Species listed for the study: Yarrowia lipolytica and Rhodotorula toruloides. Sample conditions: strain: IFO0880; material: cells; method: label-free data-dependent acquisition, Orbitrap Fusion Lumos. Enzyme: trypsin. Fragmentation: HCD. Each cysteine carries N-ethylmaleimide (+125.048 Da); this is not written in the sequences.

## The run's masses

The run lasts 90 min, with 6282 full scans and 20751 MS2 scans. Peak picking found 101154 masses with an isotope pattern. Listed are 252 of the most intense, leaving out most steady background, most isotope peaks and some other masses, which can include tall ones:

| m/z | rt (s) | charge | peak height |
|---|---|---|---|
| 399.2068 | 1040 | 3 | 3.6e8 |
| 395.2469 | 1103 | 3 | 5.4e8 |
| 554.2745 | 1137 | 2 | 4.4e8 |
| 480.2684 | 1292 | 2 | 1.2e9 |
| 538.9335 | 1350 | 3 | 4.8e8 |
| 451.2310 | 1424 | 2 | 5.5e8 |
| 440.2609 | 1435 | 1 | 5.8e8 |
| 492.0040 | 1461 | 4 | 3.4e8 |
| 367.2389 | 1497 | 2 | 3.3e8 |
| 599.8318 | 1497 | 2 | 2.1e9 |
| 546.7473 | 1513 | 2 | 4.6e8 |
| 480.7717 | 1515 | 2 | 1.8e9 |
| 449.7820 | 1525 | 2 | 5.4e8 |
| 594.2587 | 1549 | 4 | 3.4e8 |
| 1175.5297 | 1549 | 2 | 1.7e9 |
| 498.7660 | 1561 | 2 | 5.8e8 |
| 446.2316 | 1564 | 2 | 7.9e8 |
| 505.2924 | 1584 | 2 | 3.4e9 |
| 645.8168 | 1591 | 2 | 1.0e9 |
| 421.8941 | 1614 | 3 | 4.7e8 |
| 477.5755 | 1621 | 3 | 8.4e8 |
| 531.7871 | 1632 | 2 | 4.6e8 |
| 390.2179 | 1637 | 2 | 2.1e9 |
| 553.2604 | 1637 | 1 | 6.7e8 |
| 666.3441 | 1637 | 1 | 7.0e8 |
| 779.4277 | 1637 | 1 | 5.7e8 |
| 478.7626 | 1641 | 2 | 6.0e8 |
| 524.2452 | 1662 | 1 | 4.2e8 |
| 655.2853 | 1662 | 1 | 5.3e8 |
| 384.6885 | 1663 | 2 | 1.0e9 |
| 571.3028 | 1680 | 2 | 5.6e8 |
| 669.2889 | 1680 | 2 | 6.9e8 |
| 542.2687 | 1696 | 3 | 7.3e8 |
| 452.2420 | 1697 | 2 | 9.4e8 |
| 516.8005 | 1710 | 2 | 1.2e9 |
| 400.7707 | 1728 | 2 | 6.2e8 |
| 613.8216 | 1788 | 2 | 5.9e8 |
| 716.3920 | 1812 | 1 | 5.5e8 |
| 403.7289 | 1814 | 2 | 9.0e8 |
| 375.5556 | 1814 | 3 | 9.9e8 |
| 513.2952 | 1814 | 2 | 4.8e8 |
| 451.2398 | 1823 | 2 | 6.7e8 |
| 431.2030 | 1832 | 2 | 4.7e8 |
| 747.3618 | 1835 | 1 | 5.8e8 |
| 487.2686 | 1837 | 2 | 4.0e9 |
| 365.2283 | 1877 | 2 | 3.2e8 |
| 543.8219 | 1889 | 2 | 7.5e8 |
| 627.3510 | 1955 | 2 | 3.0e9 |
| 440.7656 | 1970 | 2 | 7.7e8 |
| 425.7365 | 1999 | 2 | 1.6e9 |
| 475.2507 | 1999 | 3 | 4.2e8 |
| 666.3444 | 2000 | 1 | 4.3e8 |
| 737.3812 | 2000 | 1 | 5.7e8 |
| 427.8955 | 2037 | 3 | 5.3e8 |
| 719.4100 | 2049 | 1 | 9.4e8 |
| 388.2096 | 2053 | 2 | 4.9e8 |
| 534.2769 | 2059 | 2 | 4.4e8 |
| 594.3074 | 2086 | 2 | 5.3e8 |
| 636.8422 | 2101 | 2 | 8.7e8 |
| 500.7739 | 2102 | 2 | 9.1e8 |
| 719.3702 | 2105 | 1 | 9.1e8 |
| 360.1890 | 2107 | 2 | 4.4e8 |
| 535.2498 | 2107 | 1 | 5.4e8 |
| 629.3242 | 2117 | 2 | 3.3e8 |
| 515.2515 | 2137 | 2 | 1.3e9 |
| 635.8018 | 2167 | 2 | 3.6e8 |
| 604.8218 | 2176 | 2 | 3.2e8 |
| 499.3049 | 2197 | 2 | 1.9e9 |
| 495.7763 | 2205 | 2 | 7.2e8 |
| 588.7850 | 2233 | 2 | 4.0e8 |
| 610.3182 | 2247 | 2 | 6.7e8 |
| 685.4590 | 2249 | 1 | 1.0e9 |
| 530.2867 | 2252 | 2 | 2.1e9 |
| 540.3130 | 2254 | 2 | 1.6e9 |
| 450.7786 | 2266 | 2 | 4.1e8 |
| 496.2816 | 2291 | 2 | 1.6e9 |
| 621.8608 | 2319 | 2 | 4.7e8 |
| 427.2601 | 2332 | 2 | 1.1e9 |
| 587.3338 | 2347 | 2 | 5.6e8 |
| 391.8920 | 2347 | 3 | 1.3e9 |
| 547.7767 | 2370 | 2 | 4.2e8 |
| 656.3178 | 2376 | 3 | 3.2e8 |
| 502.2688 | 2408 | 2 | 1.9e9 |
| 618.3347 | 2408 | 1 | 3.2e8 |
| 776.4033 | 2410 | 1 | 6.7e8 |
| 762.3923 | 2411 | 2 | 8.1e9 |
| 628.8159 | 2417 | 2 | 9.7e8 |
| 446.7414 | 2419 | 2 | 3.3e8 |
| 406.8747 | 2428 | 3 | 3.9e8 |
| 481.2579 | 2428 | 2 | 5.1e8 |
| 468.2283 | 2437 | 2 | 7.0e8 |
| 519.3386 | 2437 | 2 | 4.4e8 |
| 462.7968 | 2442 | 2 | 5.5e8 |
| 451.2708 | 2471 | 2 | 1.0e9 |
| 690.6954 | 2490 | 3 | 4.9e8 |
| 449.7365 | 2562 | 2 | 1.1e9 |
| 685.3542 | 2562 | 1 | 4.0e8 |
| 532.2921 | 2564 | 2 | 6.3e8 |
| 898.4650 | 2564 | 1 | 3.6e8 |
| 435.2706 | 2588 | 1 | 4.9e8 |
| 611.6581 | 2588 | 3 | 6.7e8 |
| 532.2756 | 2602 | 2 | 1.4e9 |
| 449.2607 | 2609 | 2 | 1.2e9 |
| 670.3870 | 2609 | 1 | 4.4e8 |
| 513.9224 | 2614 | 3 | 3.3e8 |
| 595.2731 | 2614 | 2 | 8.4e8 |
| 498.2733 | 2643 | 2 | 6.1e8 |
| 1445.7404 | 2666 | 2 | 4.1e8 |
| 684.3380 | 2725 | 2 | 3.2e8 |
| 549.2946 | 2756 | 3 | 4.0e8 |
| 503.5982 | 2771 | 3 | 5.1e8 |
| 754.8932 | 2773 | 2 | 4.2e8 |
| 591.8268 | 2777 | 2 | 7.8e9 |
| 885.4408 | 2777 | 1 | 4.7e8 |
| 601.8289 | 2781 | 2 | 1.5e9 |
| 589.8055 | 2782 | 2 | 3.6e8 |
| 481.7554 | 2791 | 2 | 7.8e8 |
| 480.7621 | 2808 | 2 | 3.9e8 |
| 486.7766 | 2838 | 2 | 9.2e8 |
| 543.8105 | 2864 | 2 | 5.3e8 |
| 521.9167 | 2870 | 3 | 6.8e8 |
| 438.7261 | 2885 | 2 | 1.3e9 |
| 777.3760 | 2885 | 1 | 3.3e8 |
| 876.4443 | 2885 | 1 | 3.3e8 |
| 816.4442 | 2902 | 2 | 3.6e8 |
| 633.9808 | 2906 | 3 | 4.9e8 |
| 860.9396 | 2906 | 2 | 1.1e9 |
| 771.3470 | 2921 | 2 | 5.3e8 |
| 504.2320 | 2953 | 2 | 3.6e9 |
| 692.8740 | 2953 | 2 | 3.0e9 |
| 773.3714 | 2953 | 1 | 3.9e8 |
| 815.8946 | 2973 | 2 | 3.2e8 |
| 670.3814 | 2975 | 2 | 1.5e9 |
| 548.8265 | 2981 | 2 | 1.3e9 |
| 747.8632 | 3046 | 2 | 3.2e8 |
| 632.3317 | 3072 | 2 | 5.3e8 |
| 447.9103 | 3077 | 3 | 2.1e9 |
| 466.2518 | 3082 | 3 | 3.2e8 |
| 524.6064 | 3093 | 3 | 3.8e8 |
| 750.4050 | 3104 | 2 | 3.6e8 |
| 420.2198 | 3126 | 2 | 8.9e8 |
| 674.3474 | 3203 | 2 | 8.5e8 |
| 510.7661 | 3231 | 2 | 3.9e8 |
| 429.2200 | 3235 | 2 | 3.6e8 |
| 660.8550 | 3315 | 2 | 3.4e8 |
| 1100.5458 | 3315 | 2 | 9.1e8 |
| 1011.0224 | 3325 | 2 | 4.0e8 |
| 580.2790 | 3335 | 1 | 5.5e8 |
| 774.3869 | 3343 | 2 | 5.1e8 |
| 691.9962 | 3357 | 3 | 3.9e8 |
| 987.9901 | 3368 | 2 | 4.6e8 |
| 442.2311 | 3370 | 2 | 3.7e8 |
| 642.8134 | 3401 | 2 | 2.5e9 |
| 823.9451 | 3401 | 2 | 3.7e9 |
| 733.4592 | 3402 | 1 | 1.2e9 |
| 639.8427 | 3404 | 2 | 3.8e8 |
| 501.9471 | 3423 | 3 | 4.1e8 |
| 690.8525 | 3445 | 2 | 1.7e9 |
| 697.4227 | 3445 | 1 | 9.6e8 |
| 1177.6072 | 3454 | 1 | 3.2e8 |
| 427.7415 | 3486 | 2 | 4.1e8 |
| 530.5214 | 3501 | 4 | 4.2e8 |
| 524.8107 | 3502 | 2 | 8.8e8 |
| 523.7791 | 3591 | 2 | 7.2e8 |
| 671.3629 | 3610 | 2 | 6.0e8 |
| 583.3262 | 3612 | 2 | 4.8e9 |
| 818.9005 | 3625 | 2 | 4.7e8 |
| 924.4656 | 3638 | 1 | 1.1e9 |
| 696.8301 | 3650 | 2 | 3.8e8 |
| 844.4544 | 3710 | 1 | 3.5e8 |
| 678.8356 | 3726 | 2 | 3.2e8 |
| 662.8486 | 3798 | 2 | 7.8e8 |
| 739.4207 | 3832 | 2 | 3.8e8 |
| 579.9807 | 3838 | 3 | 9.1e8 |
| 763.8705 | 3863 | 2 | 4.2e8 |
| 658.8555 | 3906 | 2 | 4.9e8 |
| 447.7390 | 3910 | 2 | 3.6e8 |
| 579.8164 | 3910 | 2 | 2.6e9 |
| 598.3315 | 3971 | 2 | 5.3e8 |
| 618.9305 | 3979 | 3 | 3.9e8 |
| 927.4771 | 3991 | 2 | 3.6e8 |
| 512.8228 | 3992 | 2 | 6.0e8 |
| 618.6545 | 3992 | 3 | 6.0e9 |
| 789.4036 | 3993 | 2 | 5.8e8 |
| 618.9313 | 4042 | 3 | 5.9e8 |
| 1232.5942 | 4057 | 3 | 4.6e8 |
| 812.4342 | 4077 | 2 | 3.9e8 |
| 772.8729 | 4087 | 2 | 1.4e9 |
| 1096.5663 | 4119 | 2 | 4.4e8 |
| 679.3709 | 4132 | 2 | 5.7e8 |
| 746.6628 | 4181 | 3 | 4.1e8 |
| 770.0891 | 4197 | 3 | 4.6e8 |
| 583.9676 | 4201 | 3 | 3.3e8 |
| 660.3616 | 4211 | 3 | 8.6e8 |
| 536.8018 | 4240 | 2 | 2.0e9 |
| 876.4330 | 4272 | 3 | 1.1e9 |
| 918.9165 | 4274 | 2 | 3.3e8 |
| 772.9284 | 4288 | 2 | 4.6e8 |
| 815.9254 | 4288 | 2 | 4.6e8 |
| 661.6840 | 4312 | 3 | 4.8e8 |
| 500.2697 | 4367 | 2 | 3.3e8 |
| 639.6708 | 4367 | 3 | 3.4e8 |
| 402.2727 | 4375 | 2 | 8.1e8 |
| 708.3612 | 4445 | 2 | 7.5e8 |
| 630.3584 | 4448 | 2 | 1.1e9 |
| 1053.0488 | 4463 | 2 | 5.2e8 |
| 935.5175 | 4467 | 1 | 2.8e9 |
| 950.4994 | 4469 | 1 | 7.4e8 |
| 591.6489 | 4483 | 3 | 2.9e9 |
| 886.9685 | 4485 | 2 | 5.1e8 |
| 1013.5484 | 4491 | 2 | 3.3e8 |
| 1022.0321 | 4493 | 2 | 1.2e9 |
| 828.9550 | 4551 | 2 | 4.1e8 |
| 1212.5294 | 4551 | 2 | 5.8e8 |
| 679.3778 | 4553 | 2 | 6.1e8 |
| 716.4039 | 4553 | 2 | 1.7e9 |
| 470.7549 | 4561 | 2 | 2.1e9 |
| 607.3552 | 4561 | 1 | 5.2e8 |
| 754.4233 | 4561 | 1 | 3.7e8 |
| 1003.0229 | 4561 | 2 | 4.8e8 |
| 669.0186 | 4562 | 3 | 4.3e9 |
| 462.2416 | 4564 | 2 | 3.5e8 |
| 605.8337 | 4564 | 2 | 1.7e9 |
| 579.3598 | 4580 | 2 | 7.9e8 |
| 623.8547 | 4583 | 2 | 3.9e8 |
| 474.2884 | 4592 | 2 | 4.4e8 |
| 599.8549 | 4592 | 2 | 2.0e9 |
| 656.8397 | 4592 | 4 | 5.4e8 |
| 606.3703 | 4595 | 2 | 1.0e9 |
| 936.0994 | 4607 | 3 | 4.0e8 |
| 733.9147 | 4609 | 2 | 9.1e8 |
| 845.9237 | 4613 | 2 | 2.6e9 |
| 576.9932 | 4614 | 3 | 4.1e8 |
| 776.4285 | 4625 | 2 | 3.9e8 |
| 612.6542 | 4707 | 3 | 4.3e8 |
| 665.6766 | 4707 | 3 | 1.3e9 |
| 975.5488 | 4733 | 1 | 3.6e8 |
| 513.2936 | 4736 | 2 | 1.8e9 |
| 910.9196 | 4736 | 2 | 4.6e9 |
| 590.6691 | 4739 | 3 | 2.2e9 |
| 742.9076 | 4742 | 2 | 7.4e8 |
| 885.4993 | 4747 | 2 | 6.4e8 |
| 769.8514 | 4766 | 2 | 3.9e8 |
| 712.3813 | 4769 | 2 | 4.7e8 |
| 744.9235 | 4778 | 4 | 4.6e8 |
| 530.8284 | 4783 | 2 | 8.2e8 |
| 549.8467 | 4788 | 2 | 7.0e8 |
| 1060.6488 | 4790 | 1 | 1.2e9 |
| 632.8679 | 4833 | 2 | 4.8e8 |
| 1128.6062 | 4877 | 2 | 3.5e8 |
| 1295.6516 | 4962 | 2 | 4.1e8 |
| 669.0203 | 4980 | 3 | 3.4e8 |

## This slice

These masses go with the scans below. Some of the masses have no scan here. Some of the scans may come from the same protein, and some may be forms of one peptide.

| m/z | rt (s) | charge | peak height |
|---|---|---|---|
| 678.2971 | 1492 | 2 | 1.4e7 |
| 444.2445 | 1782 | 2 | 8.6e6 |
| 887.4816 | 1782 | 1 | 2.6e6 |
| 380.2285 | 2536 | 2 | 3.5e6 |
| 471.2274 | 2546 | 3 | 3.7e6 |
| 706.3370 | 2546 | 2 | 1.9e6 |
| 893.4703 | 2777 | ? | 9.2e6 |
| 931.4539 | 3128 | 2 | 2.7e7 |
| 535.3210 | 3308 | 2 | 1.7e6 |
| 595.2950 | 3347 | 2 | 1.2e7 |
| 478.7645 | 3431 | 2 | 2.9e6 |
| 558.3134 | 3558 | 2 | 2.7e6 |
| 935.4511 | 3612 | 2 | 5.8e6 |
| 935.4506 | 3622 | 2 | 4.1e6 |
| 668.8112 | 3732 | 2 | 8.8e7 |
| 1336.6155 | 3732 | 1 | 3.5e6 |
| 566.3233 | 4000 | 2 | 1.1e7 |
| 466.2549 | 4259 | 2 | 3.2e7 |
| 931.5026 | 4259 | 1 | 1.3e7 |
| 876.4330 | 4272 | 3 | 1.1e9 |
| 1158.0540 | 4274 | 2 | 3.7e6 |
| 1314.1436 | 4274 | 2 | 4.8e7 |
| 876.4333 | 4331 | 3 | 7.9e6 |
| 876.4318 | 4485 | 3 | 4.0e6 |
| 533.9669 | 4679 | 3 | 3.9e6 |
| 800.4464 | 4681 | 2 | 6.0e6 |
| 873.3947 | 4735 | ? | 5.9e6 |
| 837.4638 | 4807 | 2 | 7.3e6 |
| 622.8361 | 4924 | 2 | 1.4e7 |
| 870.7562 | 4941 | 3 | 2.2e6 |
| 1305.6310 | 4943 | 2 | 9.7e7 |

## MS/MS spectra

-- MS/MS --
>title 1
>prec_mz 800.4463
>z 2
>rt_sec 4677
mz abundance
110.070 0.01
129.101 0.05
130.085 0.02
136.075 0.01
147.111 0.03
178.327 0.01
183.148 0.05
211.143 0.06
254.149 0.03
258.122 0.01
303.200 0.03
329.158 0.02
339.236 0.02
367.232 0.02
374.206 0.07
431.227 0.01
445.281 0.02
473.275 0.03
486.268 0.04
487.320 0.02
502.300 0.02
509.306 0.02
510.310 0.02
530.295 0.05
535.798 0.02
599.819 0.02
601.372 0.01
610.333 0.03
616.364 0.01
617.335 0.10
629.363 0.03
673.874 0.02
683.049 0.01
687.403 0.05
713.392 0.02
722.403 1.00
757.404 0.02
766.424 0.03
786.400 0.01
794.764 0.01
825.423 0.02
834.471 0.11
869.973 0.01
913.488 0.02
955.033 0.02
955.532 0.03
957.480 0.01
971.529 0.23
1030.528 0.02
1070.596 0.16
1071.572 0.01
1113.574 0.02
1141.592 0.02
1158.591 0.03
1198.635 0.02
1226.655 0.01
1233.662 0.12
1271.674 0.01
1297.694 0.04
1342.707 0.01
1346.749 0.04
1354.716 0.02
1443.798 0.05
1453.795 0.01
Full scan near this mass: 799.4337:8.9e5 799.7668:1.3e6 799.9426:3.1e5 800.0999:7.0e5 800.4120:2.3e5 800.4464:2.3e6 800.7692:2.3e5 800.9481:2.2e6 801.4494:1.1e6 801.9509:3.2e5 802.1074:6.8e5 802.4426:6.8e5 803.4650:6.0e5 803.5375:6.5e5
Putative IDs:
- GVPLYVHFAELAGVK | 99%
Source protein: phosphopyruvate hydratase (AAT19DRAFT_9037, A0A2T0AIZ8)
Annotated peaks:
mz,ion
722.403,y13^2
971.529,y9
1070.596,y10
1233.662,y11
834.471,y8
617.335,y11^2
374.206,PLY internal
211.143,PL internal
183.148,PL-CO internal
129.101,a2
1443.798,y13
530.295,b5
687.403,y7
1297.694,b12
486.268,y9^2
1346.749,y12
254.149,b3
473.275,VPLY internal
629.363,b6
147.111,y1
610.333,PLYVH internal
766.424,b7
303.200,y3
487.320,y5
502.300,a5
673.874,y12^2
367.232,b4
1354.716,b13
757.404,PLYVHF internal
535.798,y10^2
1113.574,b10
713.392,y13-H2O^2
130.085,y1-NH3
913.488,b8
339.236,a4
136.075,imm(Y)
1226.655,b11
110.070,imm(H)
1453.795,b14
616.364,y6
601.372,a6
Likely interfering peptide: WAAIQEEGWLAVAR, charge 2, m/z 800.42; its peaks: b2 258.122, b3 329.158, y9 1030.528, y10 1158.591, y11 1271.674, y12 1342.707

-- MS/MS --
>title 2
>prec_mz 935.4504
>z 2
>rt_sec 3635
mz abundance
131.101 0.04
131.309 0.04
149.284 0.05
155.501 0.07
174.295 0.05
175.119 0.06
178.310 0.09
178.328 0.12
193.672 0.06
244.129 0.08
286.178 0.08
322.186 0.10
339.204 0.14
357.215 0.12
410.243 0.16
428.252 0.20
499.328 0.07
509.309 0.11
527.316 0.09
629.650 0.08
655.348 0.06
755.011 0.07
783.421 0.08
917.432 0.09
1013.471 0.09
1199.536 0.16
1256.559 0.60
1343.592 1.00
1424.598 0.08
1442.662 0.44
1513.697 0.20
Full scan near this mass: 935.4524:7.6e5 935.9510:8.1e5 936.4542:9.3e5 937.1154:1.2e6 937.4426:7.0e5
Putative IDs:
- AATLAVSGGEDDQAYVFR | 99%
Source protein: RHTO0S01e03708g1_1 (RHTO0S_01e03708g, A0A061ALL8)
Annotated peaks:
mz,ion
1343.592,y12
1256.559,y11
1442.662,y13
1513.697,y14
428.252,b5
1199.536,y10
410.243,b5-H2O
339.204,b4-H2O
357.215,b4
509.309,b6-H2O
322.186,y2
527.316,b6
1013.471,y8
244.129,b3
286.178,ATL internal
783.421,y6
499.328,a6
175.119,y1

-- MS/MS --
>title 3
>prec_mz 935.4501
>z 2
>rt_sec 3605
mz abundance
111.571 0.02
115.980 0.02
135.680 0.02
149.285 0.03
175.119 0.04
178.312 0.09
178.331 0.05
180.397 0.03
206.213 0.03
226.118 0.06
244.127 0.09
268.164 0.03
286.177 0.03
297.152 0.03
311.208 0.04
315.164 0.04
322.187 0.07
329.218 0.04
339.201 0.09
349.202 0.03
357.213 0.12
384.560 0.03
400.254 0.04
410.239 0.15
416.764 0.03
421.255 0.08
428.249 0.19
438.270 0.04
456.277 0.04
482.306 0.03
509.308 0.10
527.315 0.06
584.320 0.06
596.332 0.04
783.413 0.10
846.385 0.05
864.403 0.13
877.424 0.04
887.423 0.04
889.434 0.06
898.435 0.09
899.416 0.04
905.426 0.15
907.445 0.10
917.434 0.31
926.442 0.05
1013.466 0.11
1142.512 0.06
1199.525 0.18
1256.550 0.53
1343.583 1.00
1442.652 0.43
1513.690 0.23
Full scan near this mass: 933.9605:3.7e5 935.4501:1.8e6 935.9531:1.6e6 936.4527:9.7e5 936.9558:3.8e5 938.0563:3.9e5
Same precursor as scan 2. Shared peaks include scan 2's y2, y6, y8, y10, y11, y12, y13 and y14.
Putative IDs:
- AATLAVSGGEDDQAYVFR | 99%
Source protein: RHTO0S01e03708g1_1 (RHTO0S_01e03708g, A0A061ALL8)
Annotated peaks:
mz,ion
1343.583,y12
1256.550,y11
1442.652,y13
1513.690,y14
428.249,b5
1199.525,y10
410.239,b5-H2O
357.213,b4
1013.466,y8
783.413,y6
509.308,b6-H2O
339.201,b4-H2O
244.127,b3
898.435,y7
421.255,y3
322.187,y2
226.118,b3-H2O
527.315,b6
1142.512,y9
584.320,y4
926.442,p-H2O^2
400.254,a5
596.332,b7-H2O
175.119,y1
329.218,a4
315.164,AVSG internal
286.177,ATL internal
268.164,ATL-H2O internal

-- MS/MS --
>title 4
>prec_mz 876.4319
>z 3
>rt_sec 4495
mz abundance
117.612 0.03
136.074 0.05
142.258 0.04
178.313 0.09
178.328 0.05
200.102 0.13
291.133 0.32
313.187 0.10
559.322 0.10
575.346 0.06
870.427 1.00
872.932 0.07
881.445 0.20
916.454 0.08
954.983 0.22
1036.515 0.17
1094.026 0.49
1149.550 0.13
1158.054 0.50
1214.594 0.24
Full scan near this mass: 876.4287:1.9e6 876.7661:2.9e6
Putative IDs:
- QAIQDYFGRPLSFTSNQDEAIAR | 90%
Source protein: FGENESH: predicted gene_16.44 protein (FGENESH: predicted gene_16.44, A0A0K3CR26)
Annotated peaks:
mz,ion
870.427,p-H2O^3
1158.054,y20^2
1094.026,y19^2
1214.594,y21^2
954.983,y17^2
881.445,y16^2
1036.515,y18^2
200.102,b2
1149.550,y20-NH3^2
559.322,y5
313.187,b3
916.454,y8
872.932,y16-NH3^2
136.074,imm(Y)

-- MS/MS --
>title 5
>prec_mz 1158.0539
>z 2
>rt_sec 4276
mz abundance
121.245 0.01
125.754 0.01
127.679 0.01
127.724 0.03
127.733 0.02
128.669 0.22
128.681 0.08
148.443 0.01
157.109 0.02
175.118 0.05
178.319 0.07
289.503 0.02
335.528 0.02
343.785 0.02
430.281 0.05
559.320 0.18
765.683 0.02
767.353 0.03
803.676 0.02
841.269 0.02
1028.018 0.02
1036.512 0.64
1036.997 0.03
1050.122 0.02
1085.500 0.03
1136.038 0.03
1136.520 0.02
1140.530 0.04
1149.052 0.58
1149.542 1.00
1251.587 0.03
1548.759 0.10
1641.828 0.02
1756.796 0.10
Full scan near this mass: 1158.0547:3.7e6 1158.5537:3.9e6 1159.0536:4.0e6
Putative IDs:
- QDYFGRPLSFTSNQDEAIAR | 90%
Source protein: FGENESH: predicted gene_16.44 protein (FGENESH: predicted gene_16.44, A0A0K3CR26)
Annotated peaks:
mz,ion
1149.542,p-NH3^2
1036.512,y18^2
1149.052,p-H2O^2
559.320,y5
1756.796,b15
1548.759,y14
175.118,y1
430.281,y4
1251.587,y11
767.353,b6
1085.500,y19-NH3^2
1028.018,y18-NH3^2
157.109,y1-H2O

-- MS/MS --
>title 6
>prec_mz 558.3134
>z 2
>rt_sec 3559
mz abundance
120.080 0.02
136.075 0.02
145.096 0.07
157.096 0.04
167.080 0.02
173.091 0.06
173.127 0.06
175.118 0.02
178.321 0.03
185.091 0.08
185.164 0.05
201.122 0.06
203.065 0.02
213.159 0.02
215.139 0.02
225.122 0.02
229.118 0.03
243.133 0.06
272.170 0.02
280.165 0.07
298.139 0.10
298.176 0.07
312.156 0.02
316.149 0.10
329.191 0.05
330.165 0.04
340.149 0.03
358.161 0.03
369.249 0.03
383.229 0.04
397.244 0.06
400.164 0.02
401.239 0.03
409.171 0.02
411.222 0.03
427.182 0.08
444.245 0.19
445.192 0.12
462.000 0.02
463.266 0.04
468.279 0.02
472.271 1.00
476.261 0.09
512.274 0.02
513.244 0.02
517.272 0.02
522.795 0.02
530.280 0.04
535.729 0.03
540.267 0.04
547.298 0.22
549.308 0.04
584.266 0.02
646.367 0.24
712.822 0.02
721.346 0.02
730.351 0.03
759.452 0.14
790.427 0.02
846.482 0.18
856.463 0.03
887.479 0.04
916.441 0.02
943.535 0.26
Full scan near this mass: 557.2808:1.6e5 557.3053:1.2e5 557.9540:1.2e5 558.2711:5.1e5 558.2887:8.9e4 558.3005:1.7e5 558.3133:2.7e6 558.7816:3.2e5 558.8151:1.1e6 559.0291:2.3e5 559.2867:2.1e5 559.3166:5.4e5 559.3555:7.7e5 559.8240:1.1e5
Putative IDs:
- ATPSLVAFGPR | 99%
Source protein: FGENESH: predicted gene_16.44 protein (FGENESH: predicted gene_16.44, A0A0K3CR26)
Annotated peaks:
mz,ion
472.271,y9^2
943.535,y9
646.367,y6
547.298,y5
846.482,y8
759.452,y7
476.261,y4
185.091,PS internal
145.096,a2
280.165,PSL-H2O internal
298.176,PSL internal
173.127,SL-CO internal
201.122,SL internal
173.091,b2
397.244,PSLV internal
329.191,y3
185.164,LV-CO internal
549.308,p-H2O^2
157.096,PS-CO internal
463.266,y9-H2O^2
175.118,y1
522.795,y10^2
468.279,PSLVA internal
120.080,imm(F)
167.080,PS-H2O internal
213.159,LV internal
272.170,y2

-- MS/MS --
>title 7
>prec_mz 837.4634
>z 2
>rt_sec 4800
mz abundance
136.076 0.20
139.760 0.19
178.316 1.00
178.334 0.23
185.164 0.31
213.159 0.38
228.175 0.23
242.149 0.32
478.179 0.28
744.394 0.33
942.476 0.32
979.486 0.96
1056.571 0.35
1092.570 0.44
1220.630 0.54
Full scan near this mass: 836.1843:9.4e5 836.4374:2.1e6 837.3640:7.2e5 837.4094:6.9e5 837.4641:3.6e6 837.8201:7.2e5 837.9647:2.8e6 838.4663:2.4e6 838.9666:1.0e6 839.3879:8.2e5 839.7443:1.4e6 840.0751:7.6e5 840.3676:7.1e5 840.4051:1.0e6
Putative IDs:
- LVLQQLDGDASFIVR | 90%
Source protein: Proteophosphoglycan 5 (FGENESH: predicted gene_7.190, A0A0K3CDY4)
Annotated peaks:
mz,ion
979.486,y9
1220.630,y11
1092.570,y10
213.159,b2
242.149,LQ internal
185.164,a2

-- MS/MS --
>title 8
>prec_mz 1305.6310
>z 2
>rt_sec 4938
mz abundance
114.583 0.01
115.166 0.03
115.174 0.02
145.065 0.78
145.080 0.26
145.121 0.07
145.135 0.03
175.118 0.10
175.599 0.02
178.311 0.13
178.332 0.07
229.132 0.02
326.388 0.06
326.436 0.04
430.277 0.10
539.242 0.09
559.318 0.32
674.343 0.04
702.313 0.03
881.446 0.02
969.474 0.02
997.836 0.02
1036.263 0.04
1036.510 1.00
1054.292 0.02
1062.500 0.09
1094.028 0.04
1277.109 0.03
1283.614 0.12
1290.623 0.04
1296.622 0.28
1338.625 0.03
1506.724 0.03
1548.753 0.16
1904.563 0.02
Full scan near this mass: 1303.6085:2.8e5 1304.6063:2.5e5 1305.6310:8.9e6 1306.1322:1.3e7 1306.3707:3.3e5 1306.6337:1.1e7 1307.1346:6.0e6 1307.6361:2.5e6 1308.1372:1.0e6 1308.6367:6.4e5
Compared with scan 4, the neutral mass is about 17.03 Da lighter. Recurring here: that scan's y5, y16^2, y18^2 and y19^2.
Putative IDs:
- (pyro)-QAIQDYFGRPLSFTSNQDEAIAR | 99%
Source protein: FGENESH: predicted gene_16.44 protein (FGENESH: predicted gene_16.44, A0A0K3CR26)
Annotated peaks:
mz,ion
1036.510,y18^2
559.318,y5
1296.622,p-H2O^2
1548.753,y14
430.277,y4
175.118,y1
1062.500,b9
539.242,b5
1094.028,y19^2
674.343,y6
1338.625,y12
702.313,b6
1506.724,b13
229.132,y2-NH3
881.446,y16^2

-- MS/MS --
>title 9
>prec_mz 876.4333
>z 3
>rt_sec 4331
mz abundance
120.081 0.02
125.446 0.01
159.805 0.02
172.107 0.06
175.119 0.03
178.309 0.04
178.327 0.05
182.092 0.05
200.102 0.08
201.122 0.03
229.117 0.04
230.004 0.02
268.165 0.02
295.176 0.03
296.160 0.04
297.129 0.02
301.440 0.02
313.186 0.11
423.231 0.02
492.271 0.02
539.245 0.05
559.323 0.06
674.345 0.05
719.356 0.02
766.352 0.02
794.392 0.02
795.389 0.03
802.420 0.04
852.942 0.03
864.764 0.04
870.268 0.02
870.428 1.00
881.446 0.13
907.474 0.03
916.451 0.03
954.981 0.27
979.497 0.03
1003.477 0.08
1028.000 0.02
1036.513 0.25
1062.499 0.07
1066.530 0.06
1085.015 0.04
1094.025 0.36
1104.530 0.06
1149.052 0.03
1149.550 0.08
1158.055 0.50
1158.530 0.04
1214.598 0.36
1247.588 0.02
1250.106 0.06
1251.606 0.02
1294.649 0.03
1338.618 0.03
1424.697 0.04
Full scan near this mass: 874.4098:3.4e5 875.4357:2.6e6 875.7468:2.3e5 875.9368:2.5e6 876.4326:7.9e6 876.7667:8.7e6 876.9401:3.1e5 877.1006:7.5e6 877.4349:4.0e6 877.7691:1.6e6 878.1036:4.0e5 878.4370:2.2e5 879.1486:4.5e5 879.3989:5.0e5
Same precursor as scan 4, but 3 min earlier. The peaks in common include that scan's y5, y8, y16^2, y17^2, y18^2, y19^2, y20^2 and y21^2.
Putative IDs:
- QAIQDYFGRPLSFTSNQDEAIAR | 99%
Source protein: FGENESH: predicted gene_16.44 protein (FGENESH: predicted gene_16.44, A0A0K3CR26)
Annotated peaks:
mz,ion
870.428,p-H2O^3
1158.055,y20^2
1094.025,y19^2
1214.598,y21^2
954.981,y17^2
1036.513,y18^2
881.446,y16^2
313.186,b3
1149.550,y20-NH3^2
1003.477,y9
200.102,b2
1062.499,b9-NH3
1250.106,y22^2
1104.530,y10
559.323,y5
172.107,a2
674.345,y6
182.092,b2-H2O
539.245,b5-NH3
296.160,b3-NH3
1085.015,y19-H2O^2
802.420,y7
1149.052,y20-H2O^2
1338.618,y12
916.451,y8
295.176,b3-H2O
852.942,y15^2
201.122,LS internal
175.119,y1
1251.606,y11
1028.000,y18-NH3^2
423.231,b4-H2O
120.081,imm(F)

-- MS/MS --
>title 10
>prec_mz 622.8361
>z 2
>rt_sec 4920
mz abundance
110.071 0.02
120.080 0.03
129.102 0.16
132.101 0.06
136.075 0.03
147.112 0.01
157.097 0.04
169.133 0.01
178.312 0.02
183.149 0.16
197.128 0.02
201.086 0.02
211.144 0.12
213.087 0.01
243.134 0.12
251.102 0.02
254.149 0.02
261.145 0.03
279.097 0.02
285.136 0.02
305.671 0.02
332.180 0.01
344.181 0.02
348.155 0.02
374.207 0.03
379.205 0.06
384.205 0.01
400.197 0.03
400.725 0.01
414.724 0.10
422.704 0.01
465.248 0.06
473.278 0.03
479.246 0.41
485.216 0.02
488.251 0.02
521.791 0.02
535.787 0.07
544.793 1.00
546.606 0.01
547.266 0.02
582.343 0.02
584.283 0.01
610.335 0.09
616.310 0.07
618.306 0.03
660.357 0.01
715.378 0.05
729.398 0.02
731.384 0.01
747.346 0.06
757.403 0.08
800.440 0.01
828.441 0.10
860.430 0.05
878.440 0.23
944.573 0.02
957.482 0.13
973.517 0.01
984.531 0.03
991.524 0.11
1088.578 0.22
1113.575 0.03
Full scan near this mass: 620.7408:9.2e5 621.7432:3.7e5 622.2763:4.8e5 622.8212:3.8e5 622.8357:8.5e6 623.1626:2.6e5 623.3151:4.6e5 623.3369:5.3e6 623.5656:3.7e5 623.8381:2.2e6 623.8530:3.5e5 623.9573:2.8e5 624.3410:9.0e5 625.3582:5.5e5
Compared with scan 1, the neutral mass is about 355.22 Da lighter. Shared peaks include scan 1's b3 and b10. Moved by the same mass: scan 1's y5 to 132.101 (y1 here), y6 to 261.145 (y2 here), y7 to 332.180 (y3 here), y8 to 479.246 (y4 here), y9 to 616.310 (y5 here).
Putative IDs:
- GVPLYVHFAEL | 99%
Source protein: phosphopyruvate hydratase (AAT19DRAFT_9037, A0A2T0AIZ8)
Annotated peaks:
mz,ion
544.793,y9^2
479.246,y4
878.440,y7
1088.578,y9
129.102,a2
183.149,PL-CO internal
211.144,PL internal
243.134,y2-H2O
991.524,y8
610.335,PLYVH internal
757.403,PLYVHF internal
616.310,y5
535.787,y9-H2O^2
132.101,y1
715.378,y6
860.430,y7-H2O
157.097,b2
374.207,PLY internal
120.080,imm(F)
261.145,y2
400.197,YVH internal
136.075,imm(Y)
984.531,b9
1113.575,b10
473.278,VPLY internal
201.086,AE internal
547.266,YVHF internal
485.216,HFAE internal
197.128,VP internal
110.071,imm(H)
254.149,b3
348.155,FAE internal
285.136,HF internal
973.517,y8-H2O
169.133,VP-CO internal
332.180,y3
384.205,VHF internal

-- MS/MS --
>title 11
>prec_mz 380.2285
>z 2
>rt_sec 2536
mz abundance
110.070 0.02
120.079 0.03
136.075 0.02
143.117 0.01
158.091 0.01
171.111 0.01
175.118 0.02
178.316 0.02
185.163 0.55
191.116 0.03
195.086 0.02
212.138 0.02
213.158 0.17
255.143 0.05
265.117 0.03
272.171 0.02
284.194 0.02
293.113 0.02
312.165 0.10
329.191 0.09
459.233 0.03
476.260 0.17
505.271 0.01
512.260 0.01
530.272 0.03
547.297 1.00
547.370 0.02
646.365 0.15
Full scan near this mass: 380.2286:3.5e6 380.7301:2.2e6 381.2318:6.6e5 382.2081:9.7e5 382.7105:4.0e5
Compared with scan 6, this peptide measures about 356.17 Da lighter. Shared peaks include that scan's y1, y2, y3, y4, y5 and y6.
Putative IDs:
- LVAFGPR | 99%
Source protein: FGENESH: predicted gene_16.44 protein (FGENESH: predicted gene_16.44, A0A0K3CR26)
Annotated peaks:
mz,ion
547.297,y5
185.163,a2
213.158,b2
476.260,y4
646.365,y6
312.165,y3-NH3
329.191,y3
255.143,y2-NH3
459.233,y4-NH3
530.272,y5-NH3
120.079,imm(F)
175.118,y1
284.194,b3
272.171,y2
171.111,VA internal
143.117,VA-CO internal
158.091,y1-NH3

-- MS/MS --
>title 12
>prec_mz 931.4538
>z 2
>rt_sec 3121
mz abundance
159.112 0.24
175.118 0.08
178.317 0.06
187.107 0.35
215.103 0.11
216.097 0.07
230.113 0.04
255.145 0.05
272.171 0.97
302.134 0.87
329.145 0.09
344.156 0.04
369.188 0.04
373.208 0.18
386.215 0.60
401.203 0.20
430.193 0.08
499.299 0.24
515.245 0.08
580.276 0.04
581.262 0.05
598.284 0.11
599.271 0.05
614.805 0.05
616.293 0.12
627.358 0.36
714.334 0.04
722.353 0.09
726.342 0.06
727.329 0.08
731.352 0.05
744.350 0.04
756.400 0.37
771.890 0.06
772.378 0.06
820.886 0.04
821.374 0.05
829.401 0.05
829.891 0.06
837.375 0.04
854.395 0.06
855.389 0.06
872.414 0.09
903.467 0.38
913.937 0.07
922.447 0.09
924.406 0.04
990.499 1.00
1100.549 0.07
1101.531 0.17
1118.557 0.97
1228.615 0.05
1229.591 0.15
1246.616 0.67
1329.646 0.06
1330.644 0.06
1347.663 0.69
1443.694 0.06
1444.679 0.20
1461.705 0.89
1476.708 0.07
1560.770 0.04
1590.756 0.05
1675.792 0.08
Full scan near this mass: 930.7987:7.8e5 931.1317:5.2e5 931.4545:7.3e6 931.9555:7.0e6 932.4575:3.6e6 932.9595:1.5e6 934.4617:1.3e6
Putative IDs: unidentified

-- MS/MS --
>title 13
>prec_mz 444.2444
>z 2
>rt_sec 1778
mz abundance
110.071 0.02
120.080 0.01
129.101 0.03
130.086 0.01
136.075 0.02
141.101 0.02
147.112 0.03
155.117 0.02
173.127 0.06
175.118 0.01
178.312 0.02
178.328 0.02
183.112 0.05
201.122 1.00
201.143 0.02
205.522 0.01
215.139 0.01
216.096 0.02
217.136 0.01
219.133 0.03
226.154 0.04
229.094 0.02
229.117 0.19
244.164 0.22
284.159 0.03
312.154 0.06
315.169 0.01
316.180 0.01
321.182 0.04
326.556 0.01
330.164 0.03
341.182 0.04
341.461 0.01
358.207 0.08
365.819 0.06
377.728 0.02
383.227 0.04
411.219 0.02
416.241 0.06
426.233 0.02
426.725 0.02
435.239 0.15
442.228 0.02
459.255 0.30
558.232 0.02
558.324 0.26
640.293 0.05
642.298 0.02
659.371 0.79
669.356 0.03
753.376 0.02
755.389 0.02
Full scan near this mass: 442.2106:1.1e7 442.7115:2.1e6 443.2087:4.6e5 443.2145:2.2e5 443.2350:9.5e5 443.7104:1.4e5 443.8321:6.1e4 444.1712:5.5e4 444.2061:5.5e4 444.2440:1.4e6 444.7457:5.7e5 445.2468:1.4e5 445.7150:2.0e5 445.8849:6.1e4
Putative IDs:
- DLTVTNPK | 99%
Source protein: phosphopyruvate hydratase (AAT19DRAFT_9037, A0A2T0AIZ8)
Annotated peaks:
mz,ion
201.122,a2
659.371,y6
459.255,y4
558.324,y5
244.164,y2
229.117,b2
435.239,p-H2O^2
358.207,y3
312.154,b3-H2O
226.154,y2-H2O
321.182,y6-H2O^2
341.182,y3-NH3
330.164,b3
147.112,y1
129.101,y1-H2O
411.219,b4-H2O
377.728,y7-H2O^2
442.228,y4-NH3
216.096,TN internal
130.086,y1-NH3
215.139,LT internal

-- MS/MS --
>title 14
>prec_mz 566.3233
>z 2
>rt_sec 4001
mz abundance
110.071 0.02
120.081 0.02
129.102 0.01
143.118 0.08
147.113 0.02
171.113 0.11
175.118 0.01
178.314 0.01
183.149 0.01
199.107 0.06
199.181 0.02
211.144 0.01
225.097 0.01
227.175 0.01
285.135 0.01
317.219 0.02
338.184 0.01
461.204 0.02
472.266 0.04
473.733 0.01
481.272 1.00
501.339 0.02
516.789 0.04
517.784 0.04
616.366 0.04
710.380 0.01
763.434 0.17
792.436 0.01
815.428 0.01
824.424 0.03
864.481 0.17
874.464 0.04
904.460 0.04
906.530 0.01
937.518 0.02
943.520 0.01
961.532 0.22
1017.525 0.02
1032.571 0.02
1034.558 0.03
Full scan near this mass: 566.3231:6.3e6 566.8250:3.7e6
Putative IDs:
- VAPTFDALGLK | 99%
Source protein: RNA helicase (RHTO0S_07e08218g, A0A061B629)
Annotated peaks:
mz,ion
481.272,y9^2
961.532,y9
864.481,y8
763.434,y7
171.113,b2
143.118,a2
199.107,PT internal
472.266,y9-H2O^2
516.789,y10^2
616.366,y6
147.113,y1
501.339,y5
1032.571,y10
120.081,imm(F)
461.204,PTFD internal
317.219,y3
815.428,b8
129.102,y1-H2O
943.520,y9-H2O

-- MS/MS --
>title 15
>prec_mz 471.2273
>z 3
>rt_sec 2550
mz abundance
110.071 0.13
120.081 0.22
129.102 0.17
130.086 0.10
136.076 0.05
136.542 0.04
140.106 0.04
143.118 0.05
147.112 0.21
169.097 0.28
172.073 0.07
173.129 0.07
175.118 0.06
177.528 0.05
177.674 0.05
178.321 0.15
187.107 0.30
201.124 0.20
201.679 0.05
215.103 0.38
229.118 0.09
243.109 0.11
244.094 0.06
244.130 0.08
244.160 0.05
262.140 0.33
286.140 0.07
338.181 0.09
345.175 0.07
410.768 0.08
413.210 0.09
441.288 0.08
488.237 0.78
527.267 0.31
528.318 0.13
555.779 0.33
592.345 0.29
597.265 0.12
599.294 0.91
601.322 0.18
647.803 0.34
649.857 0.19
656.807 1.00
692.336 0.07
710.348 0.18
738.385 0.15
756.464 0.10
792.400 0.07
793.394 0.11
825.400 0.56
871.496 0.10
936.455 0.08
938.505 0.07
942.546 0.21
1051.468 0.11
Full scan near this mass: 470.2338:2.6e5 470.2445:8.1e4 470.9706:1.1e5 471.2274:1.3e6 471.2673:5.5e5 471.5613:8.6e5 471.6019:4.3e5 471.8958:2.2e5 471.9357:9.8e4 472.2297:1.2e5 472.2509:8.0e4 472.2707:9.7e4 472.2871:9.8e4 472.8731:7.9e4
Putative IDs:
- VDSGDLSHLPEDK | 99%
Source protein: FGENESH: predicted gene_16.44 protein (FGENESH: predicted gene_16.44, A0A0K3CR26)
Annotated peaks:
mz,ion
656.807,y12^2
599.294,y11^2
488.237,y4
215.103,b2
647.803,y12-H2O^2
555.779,y10^2
262.140,y2
527.267,y9^2
187.107,a2
147.112,y1
201.124,LS internal
601.322,y5
129.102,y1-H2O
738.385,y6
110.071,imm(H)
130.086,y1-NH3
413.210,y7^2
229.118,DL internal
338.181,LSH internal
244.130,y2-H2O
173.129,LS-CO internal
938.505,y8
286.140,GDL internal

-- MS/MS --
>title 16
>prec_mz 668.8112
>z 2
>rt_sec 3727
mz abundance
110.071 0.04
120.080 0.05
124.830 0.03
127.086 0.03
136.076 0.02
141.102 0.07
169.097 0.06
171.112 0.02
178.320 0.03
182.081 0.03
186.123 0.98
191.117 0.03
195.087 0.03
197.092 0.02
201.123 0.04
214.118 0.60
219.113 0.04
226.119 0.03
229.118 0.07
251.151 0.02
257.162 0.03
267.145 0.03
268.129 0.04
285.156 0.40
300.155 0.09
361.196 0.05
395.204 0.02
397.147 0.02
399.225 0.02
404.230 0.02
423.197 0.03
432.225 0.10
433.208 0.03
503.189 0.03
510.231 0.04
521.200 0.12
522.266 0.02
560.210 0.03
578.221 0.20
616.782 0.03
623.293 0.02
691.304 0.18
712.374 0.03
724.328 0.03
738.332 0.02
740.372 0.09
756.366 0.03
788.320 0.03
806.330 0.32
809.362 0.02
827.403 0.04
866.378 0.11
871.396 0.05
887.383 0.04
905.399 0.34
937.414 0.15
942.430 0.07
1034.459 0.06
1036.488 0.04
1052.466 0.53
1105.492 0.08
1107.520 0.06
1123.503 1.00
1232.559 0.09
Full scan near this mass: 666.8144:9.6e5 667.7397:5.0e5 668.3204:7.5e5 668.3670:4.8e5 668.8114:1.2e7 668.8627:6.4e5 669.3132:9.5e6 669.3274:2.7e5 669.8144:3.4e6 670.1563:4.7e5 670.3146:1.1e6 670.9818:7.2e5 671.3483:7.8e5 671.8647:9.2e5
Putative IDs:
- NVAFVDIGHSDY | 99%
Source protein: FGENESH: predicted gene_16.44 protein (FGENESH: predicted gene_16.44, A0A0K3CR26)
Annotated peaks:
mz,ion
1123.503,y10
186.123,a2
214.118,b2
1052.466,y9
285.156,b3
905.399,y8
806.330,y7
578.221,y5
691.304,y6
521.200,y4
432.225,b4
1105.492,y10-H2O
229.118,DI internal
1034.459,y9-H2O
120.080,imm(F)
268.129,b3-NH3
201.123,DI-CO internal
219.113,AF internal
887.383,y8-H2O
110.071,imm(H)
433.208,AFVD internal
788.320,y7-H2O
191.117,AF-CO internal
560.210,y5-H2O
503.189,y4-H2O
267.145,b3-H2O
195.087,GH internal
423.197,DIGH internal
182.081,y1
257.162,a3
136.076,imm(Y)
397.147,GHSD internal
395.204,IGHS internal
197.092,b2-NH3
171.112,VA internal
404.230,a4

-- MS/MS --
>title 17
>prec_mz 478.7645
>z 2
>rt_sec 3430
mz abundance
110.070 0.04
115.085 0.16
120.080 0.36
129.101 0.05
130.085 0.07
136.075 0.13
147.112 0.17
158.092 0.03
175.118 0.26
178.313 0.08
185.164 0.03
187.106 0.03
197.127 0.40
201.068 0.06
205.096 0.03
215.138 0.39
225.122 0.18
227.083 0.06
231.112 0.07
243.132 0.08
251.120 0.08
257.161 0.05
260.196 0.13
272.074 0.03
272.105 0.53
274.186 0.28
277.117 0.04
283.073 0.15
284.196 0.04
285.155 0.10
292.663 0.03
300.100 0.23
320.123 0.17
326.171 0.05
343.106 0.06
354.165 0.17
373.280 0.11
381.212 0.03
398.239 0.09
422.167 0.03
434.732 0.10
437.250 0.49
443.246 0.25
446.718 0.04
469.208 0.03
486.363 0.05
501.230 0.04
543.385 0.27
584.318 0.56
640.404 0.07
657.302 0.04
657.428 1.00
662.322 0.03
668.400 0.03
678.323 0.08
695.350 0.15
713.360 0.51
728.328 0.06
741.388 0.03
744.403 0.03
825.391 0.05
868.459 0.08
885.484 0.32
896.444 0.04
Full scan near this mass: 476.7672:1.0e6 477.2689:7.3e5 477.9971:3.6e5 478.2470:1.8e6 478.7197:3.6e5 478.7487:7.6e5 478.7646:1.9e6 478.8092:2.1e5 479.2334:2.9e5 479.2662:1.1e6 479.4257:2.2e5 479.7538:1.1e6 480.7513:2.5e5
Putative IDs:
- ACNGLLLK | 99%
Source protein: phosphopyruvate hydratase (AAT19DRAFT_9037, A0A2T0AIZ8)
Annotated peaks:
mz,ion
657.428,y6
272.105,a2
885.484,y7
543.385,y5
443.246,y7^2
300.100,b2
147.112,y1
260.196,y2
373.280,y3
434.732,y7-NH3^2
285.155,NGL internal
398.239,NGLL internal
868.459,y7-NH3
130.085,y1-NH3
640.404,y6-NH3
129.101,y1-H2O
486.363,y4
284.196,GLL internal

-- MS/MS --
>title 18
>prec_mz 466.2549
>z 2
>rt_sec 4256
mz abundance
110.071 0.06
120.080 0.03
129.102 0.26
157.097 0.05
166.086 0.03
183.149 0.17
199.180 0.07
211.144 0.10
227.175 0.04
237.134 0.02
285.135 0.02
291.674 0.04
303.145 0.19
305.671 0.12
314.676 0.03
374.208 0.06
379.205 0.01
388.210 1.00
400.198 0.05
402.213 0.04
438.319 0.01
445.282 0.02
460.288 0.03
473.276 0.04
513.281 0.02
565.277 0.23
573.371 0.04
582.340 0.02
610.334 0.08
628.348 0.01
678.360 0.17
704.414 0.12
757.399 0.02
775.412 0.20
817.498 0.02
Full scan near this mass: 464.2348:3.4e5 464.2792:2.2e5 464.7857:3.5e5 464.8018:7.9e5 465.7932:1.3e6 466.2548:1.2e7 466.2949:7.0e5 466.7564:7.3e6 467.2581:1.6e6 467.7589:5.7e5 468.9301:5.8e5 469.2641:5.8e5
Compared with scan 10, this peptide measures about 313.16 Da lighter. Recurring here: scan 10's b2. Moved by the same mass: that scan's y4 to 166.086 (y1 here), y5 to 303.145 (y2 here), y6 to 402.213 (y3 here), y7 to 565.277 (y4 here), y8 to 678.360 (y5 here).
Putative IDs:
- GVPLYVHF | 99%
Source protein: phosphopyruvate hydratase (AAT19DRAFT_9037, A0A2T0AIZ8)
Annotated peaks:
mz,ion
388.210,y6^2
129.102,a2
565.277,y4
775.412,y6
303.145,y2
183.149,PL-CO internal
678.360,y5
211.144,PL internal
610.334,PLYVH internal
110.071,imm(H)
374.208,PLY internal
157.097,b2
400.198,YVH internal
402.213,y3
473.276,VPLY internal
120.080,imm(F)
166.086,y1
513.281,LYVH internal
237.134,VH internal
285.135,y2-H2O

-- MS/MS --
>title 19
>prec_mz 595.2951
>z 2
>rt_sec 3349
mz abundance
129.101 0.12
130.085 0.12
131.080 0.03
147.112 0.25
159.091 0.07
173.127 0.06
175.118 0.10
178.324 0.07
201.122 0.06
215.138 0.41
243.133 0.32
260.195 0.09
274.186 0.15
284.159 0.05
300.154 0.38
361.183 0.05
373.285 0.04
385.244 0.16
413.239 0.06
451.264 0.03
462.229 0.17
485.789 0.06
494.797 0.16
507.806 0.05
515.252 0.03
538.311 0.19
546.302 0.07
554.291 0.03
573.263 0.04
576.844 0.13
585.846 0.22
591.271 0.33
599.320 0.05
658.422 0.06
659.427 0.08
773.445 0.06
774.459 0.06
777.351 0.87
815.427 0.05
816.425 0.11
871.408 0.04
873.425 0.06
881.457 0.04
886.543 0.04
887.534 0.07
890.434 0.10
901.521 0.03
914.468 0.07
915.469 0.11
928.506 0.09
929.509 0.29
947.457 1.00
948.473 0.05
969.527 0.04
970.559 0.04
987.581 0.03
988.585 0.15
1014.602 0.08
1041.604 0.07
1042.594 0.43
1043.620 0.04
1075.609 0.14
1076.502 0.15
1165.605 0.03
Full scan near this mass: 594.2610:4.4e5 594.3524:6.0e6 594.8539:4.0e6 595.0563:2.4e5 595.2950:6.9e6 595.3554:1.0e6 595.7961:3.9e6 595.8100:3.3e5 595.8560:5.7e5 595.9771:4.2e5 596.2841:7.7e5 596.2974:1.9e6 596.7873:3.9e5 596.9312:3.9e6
Putative IDs:
- LEGLWETADR | 99%
Source protein: SET domain-containing protein (FGENESH: predicted gene_5.506, A0A0K3CEZ4)
Annotated peaks:
mz,ion
947.457,y8
777.351,y6
215.138,a2
300.154,b3
591.271,y5
243.133,b2
462.229,y4
385.244,a4
1076.502,y9
890.434,y7
175.118,y1
159.091,imm(W)
413.239,b4
361.183,y3
599.320,b5
573.263,y5-H2O

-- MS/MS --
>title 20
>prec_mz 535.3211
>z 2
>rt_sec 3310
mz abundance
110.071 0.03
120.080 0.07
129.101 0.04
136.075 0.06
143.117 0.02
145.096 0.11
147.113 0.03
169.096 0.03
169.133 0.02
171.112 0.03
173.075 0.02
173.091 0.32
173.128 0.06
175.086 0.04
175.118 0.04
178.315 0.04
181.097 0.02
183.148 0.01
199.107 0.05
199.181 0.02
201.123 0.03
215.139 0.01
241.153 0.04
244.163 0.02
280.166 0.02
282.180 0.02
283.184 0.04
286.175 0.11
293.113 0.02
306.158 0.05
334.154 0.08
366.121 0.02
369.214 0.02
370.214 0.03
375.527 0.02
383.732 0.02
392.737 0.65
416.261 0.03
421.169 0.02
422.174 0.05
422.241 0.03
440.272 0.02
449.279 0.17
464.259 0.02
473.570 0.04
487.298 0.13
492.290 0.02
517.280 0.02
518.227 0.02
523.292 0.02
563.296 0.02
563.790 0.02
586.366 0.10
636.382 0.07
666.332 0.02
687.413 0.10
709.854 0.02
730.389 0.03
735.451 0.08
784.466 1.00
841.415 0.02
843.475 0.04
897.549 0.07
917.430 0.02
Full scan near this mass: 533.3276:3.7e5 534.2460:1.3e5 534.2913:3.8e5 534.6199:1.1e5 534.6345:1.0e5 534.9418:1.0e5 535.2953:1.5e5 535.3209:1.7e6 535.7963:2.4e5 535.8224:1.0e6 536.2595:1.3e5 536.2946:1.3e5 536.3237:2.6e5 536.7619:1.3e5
Putative IDs:
- TALPTVAAGLR | 99%
Source protein: FGENESH: predicted gene_16.44 protein (FGENESH: predicted gene_16.44, A0A0K3CR26)
Annotated peaks:
mz,ion
784.466,y8
392.737,y8^2
173.091,b2
449.279,y9^2
487.298,y5
145.096,a2
286.175,b3
586.366,y6
687.413,y7
897.549,y9
173.128,TV-CO internal
199.107,PT internal
175.118,y1
416.261,y4
171.112,VA internal
201.123,TV internal
282.180,ALP internal
181.097,PT-H2O internal
440.272,y9-H2O^2
143.117,VA-CO internal
369.214,PTVA internal
383.732,y8-H2O^2

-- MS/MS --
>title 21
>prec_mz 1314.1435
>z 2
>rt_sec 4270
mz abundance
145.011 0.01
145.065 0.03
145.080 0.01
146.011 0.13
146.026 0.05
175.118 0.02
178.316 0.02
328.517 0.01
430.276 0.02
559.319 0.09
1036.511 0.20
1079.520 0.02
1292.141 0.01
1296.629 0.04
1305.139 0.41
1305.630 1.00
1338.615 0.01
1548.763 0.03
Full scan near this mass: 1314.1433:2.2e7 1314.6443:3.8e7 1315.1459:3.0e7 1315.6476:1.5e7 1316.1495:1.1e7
The same neutral mass as scan 9, in a different charge state. Shared peaks include that scan's y1, y5, y12 and y18^2.
Putative IDs:
- QAIQDYFGRPLSFTSNQDEAIAR | 90%
Source protein: FGENESH: predicted gene_16.44 protein (FGENESH: predicted gene_16.44, A0A0K3CR26)
Annotated peaks:
mz,ion
1305.630,p-NH3^2
1305.139,p-H2O^2
1036.511,y18^2
559.319,y5
1548.763,y14
175.118,y1
430.276,y4
1079.520,b9
1338.615,y12

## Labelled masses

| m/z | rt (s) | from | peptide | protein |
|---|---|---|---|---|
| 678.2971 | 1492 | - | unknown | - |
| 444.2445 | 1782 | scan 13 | DLTVTNPK | phosphopyruvate hydratase (A0A2T0AIZ8) |
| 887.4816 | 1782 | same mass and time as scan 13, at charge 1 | DLTVTNPK | phosphopyruvate hydratase (A0A2T0AIZ8) |
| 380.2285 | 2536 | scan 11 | LVAFGPR | FGENESH: predicted gene_16.44 protein (A0A0K3CR26) |
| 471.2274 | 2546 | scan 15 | VDSGDLSHLPEDK | FGENESH: predicted gene_16.44 protein (A0A0K3CR26) |
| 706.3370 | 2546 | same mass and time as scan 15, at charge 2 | VDSGDLSHLPEDK | FGENESH: predicted gene_16.44 protein (A0A0K3CR26) |
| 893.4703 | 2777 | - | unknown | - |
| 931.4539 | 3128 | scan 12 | unknown | - |
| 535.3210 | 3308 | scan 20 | TALPTVAAGLR | FGENESH: predicted gene_16.44 protein (A0A0K3CR26) |
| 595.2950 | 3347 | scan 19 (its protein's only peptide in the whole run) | LEGLWETADR | SET domain-containing protein (A0A0K3CEZ4) (rests on one peptide) |
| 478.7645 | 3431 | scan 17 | ACNGLLLK | phosphopyruvate hydratase (A0A2T0AIZ8) |
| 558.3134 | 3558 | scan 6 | ATPSLVAFGPR | FGENESH: predicted gene_16.44 protein (A0A0K3CR26) |
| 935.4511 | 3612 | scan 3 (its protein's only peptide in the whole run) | AATLAVSGGEDDQAYVFR | RHTO0S01e03708g1_1 (A0A061ALL8) (rests on one peptide) |
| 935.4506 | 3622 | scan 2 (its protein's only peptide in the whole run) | AATLAVSGGEDDQAYVFR | RHTO0S01e03708g1_1 (A0A061ALL8) (rests on one peptide) |
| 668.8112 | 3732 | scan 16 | NVAFVDIGHSDY | FGENESH: predicted gene_16.44 protein (A0A0K3CR26) |
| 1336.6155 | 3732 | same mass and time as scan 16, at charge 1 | NVAFVDIGHSDY | FGENESH: predicted gene_16.44 protein (A0A0K3CR26) |
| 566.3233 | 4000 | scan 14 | VAPTFDALGLK | RNA helicase (A0A061B629) |
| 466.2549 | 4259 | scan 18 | GVPLYVHF | phosphopyruvate hydratase (A0A2T0AIZ8) |
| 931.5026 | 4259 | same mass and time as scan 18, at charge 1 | GVPLYVHF | phosphopyruvate hydratase (A0A2T0AIZ8) |
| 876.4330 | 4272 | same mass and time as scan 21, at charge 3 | QAIQDYFGRPLSFTSNQDEAIAR | FGENESH: predicted gene_16.44 protein (A0A0K3CR26) |
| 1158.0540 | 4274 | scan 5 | QDYFGRPLSFTSNQDEAIAR | FGENESH: predicted gene_16.44 protein (A0A0K3CR26) |
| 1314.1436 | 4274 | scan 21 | QAIQDYFGRPLSFTSNQDEAIAR | FGENESH: predicted gene_16.44 protein (A0A0K3CR26) |
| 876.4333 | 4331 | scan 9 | QAIQDYFGRPLSFTSNQDEAIAR | FGENESH: predicted gene_16.44 protein (A0A0K3CR26) |
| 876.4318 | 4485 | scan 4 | QAIQDYFGRPLSFTSNQDEAIAR | FGENESH: predicted gene_16.44 protein (A0A0K3CR26) |
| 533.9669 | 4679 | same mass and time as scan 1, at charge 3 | GVPLYVHFAELAGVK | phosphopyruvate hydratase (A0A2T0AIZ8) |
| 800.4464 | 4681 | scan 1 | GVPLYVHFAELAGVK | phosphopyruvate hydratase (A0A2T0AIZ8) |
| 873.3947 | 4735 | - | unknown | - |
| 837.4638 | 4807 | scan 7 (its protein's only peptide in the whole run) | LVLQQLDGDASFIVR | Proteophosphoglycan 5 (A0A0K3CDY4) (rests on one peptide) |
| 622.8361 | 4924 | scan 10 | GVPLYVHFAEL | phosphopyruvate hydratase (A0A2T0AIZ8) |
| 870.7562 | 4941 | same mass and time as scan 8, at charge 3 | (pyro)-QAIQDYFGRPLSFTSNQDEAIAR | FGENESH: predicted gene_16.44 protein (A0A0K3CR26) |
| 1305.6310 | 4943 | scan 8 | (pyro)-QAIQDYFGRPLSFTSNQDEAIAR | FGENESH: predicted gene_16.44 protein (A0A0K3CR26) |

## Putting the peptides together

- Scans 1, 10, 13, 17 and 18: 5 peptides of phosphopyruvate hydratase (AAT19DRAFT_9037, A0A2T0AIZ8). These scans cover residues 154-168, 348-355 and 365-372 of its 473 residues.
- Scans 4, 5, 6, 8, 9, 11, 15, 16, 20 and 21: 7 peptides of FGENESH: predicted gene_16.44 protein (FGENESH: predicted gene_16.44, A0A0K3CR26). These scans cover residues 35-45, 197-208, 351-373, 545-555 and 681-693 of its 793 residues.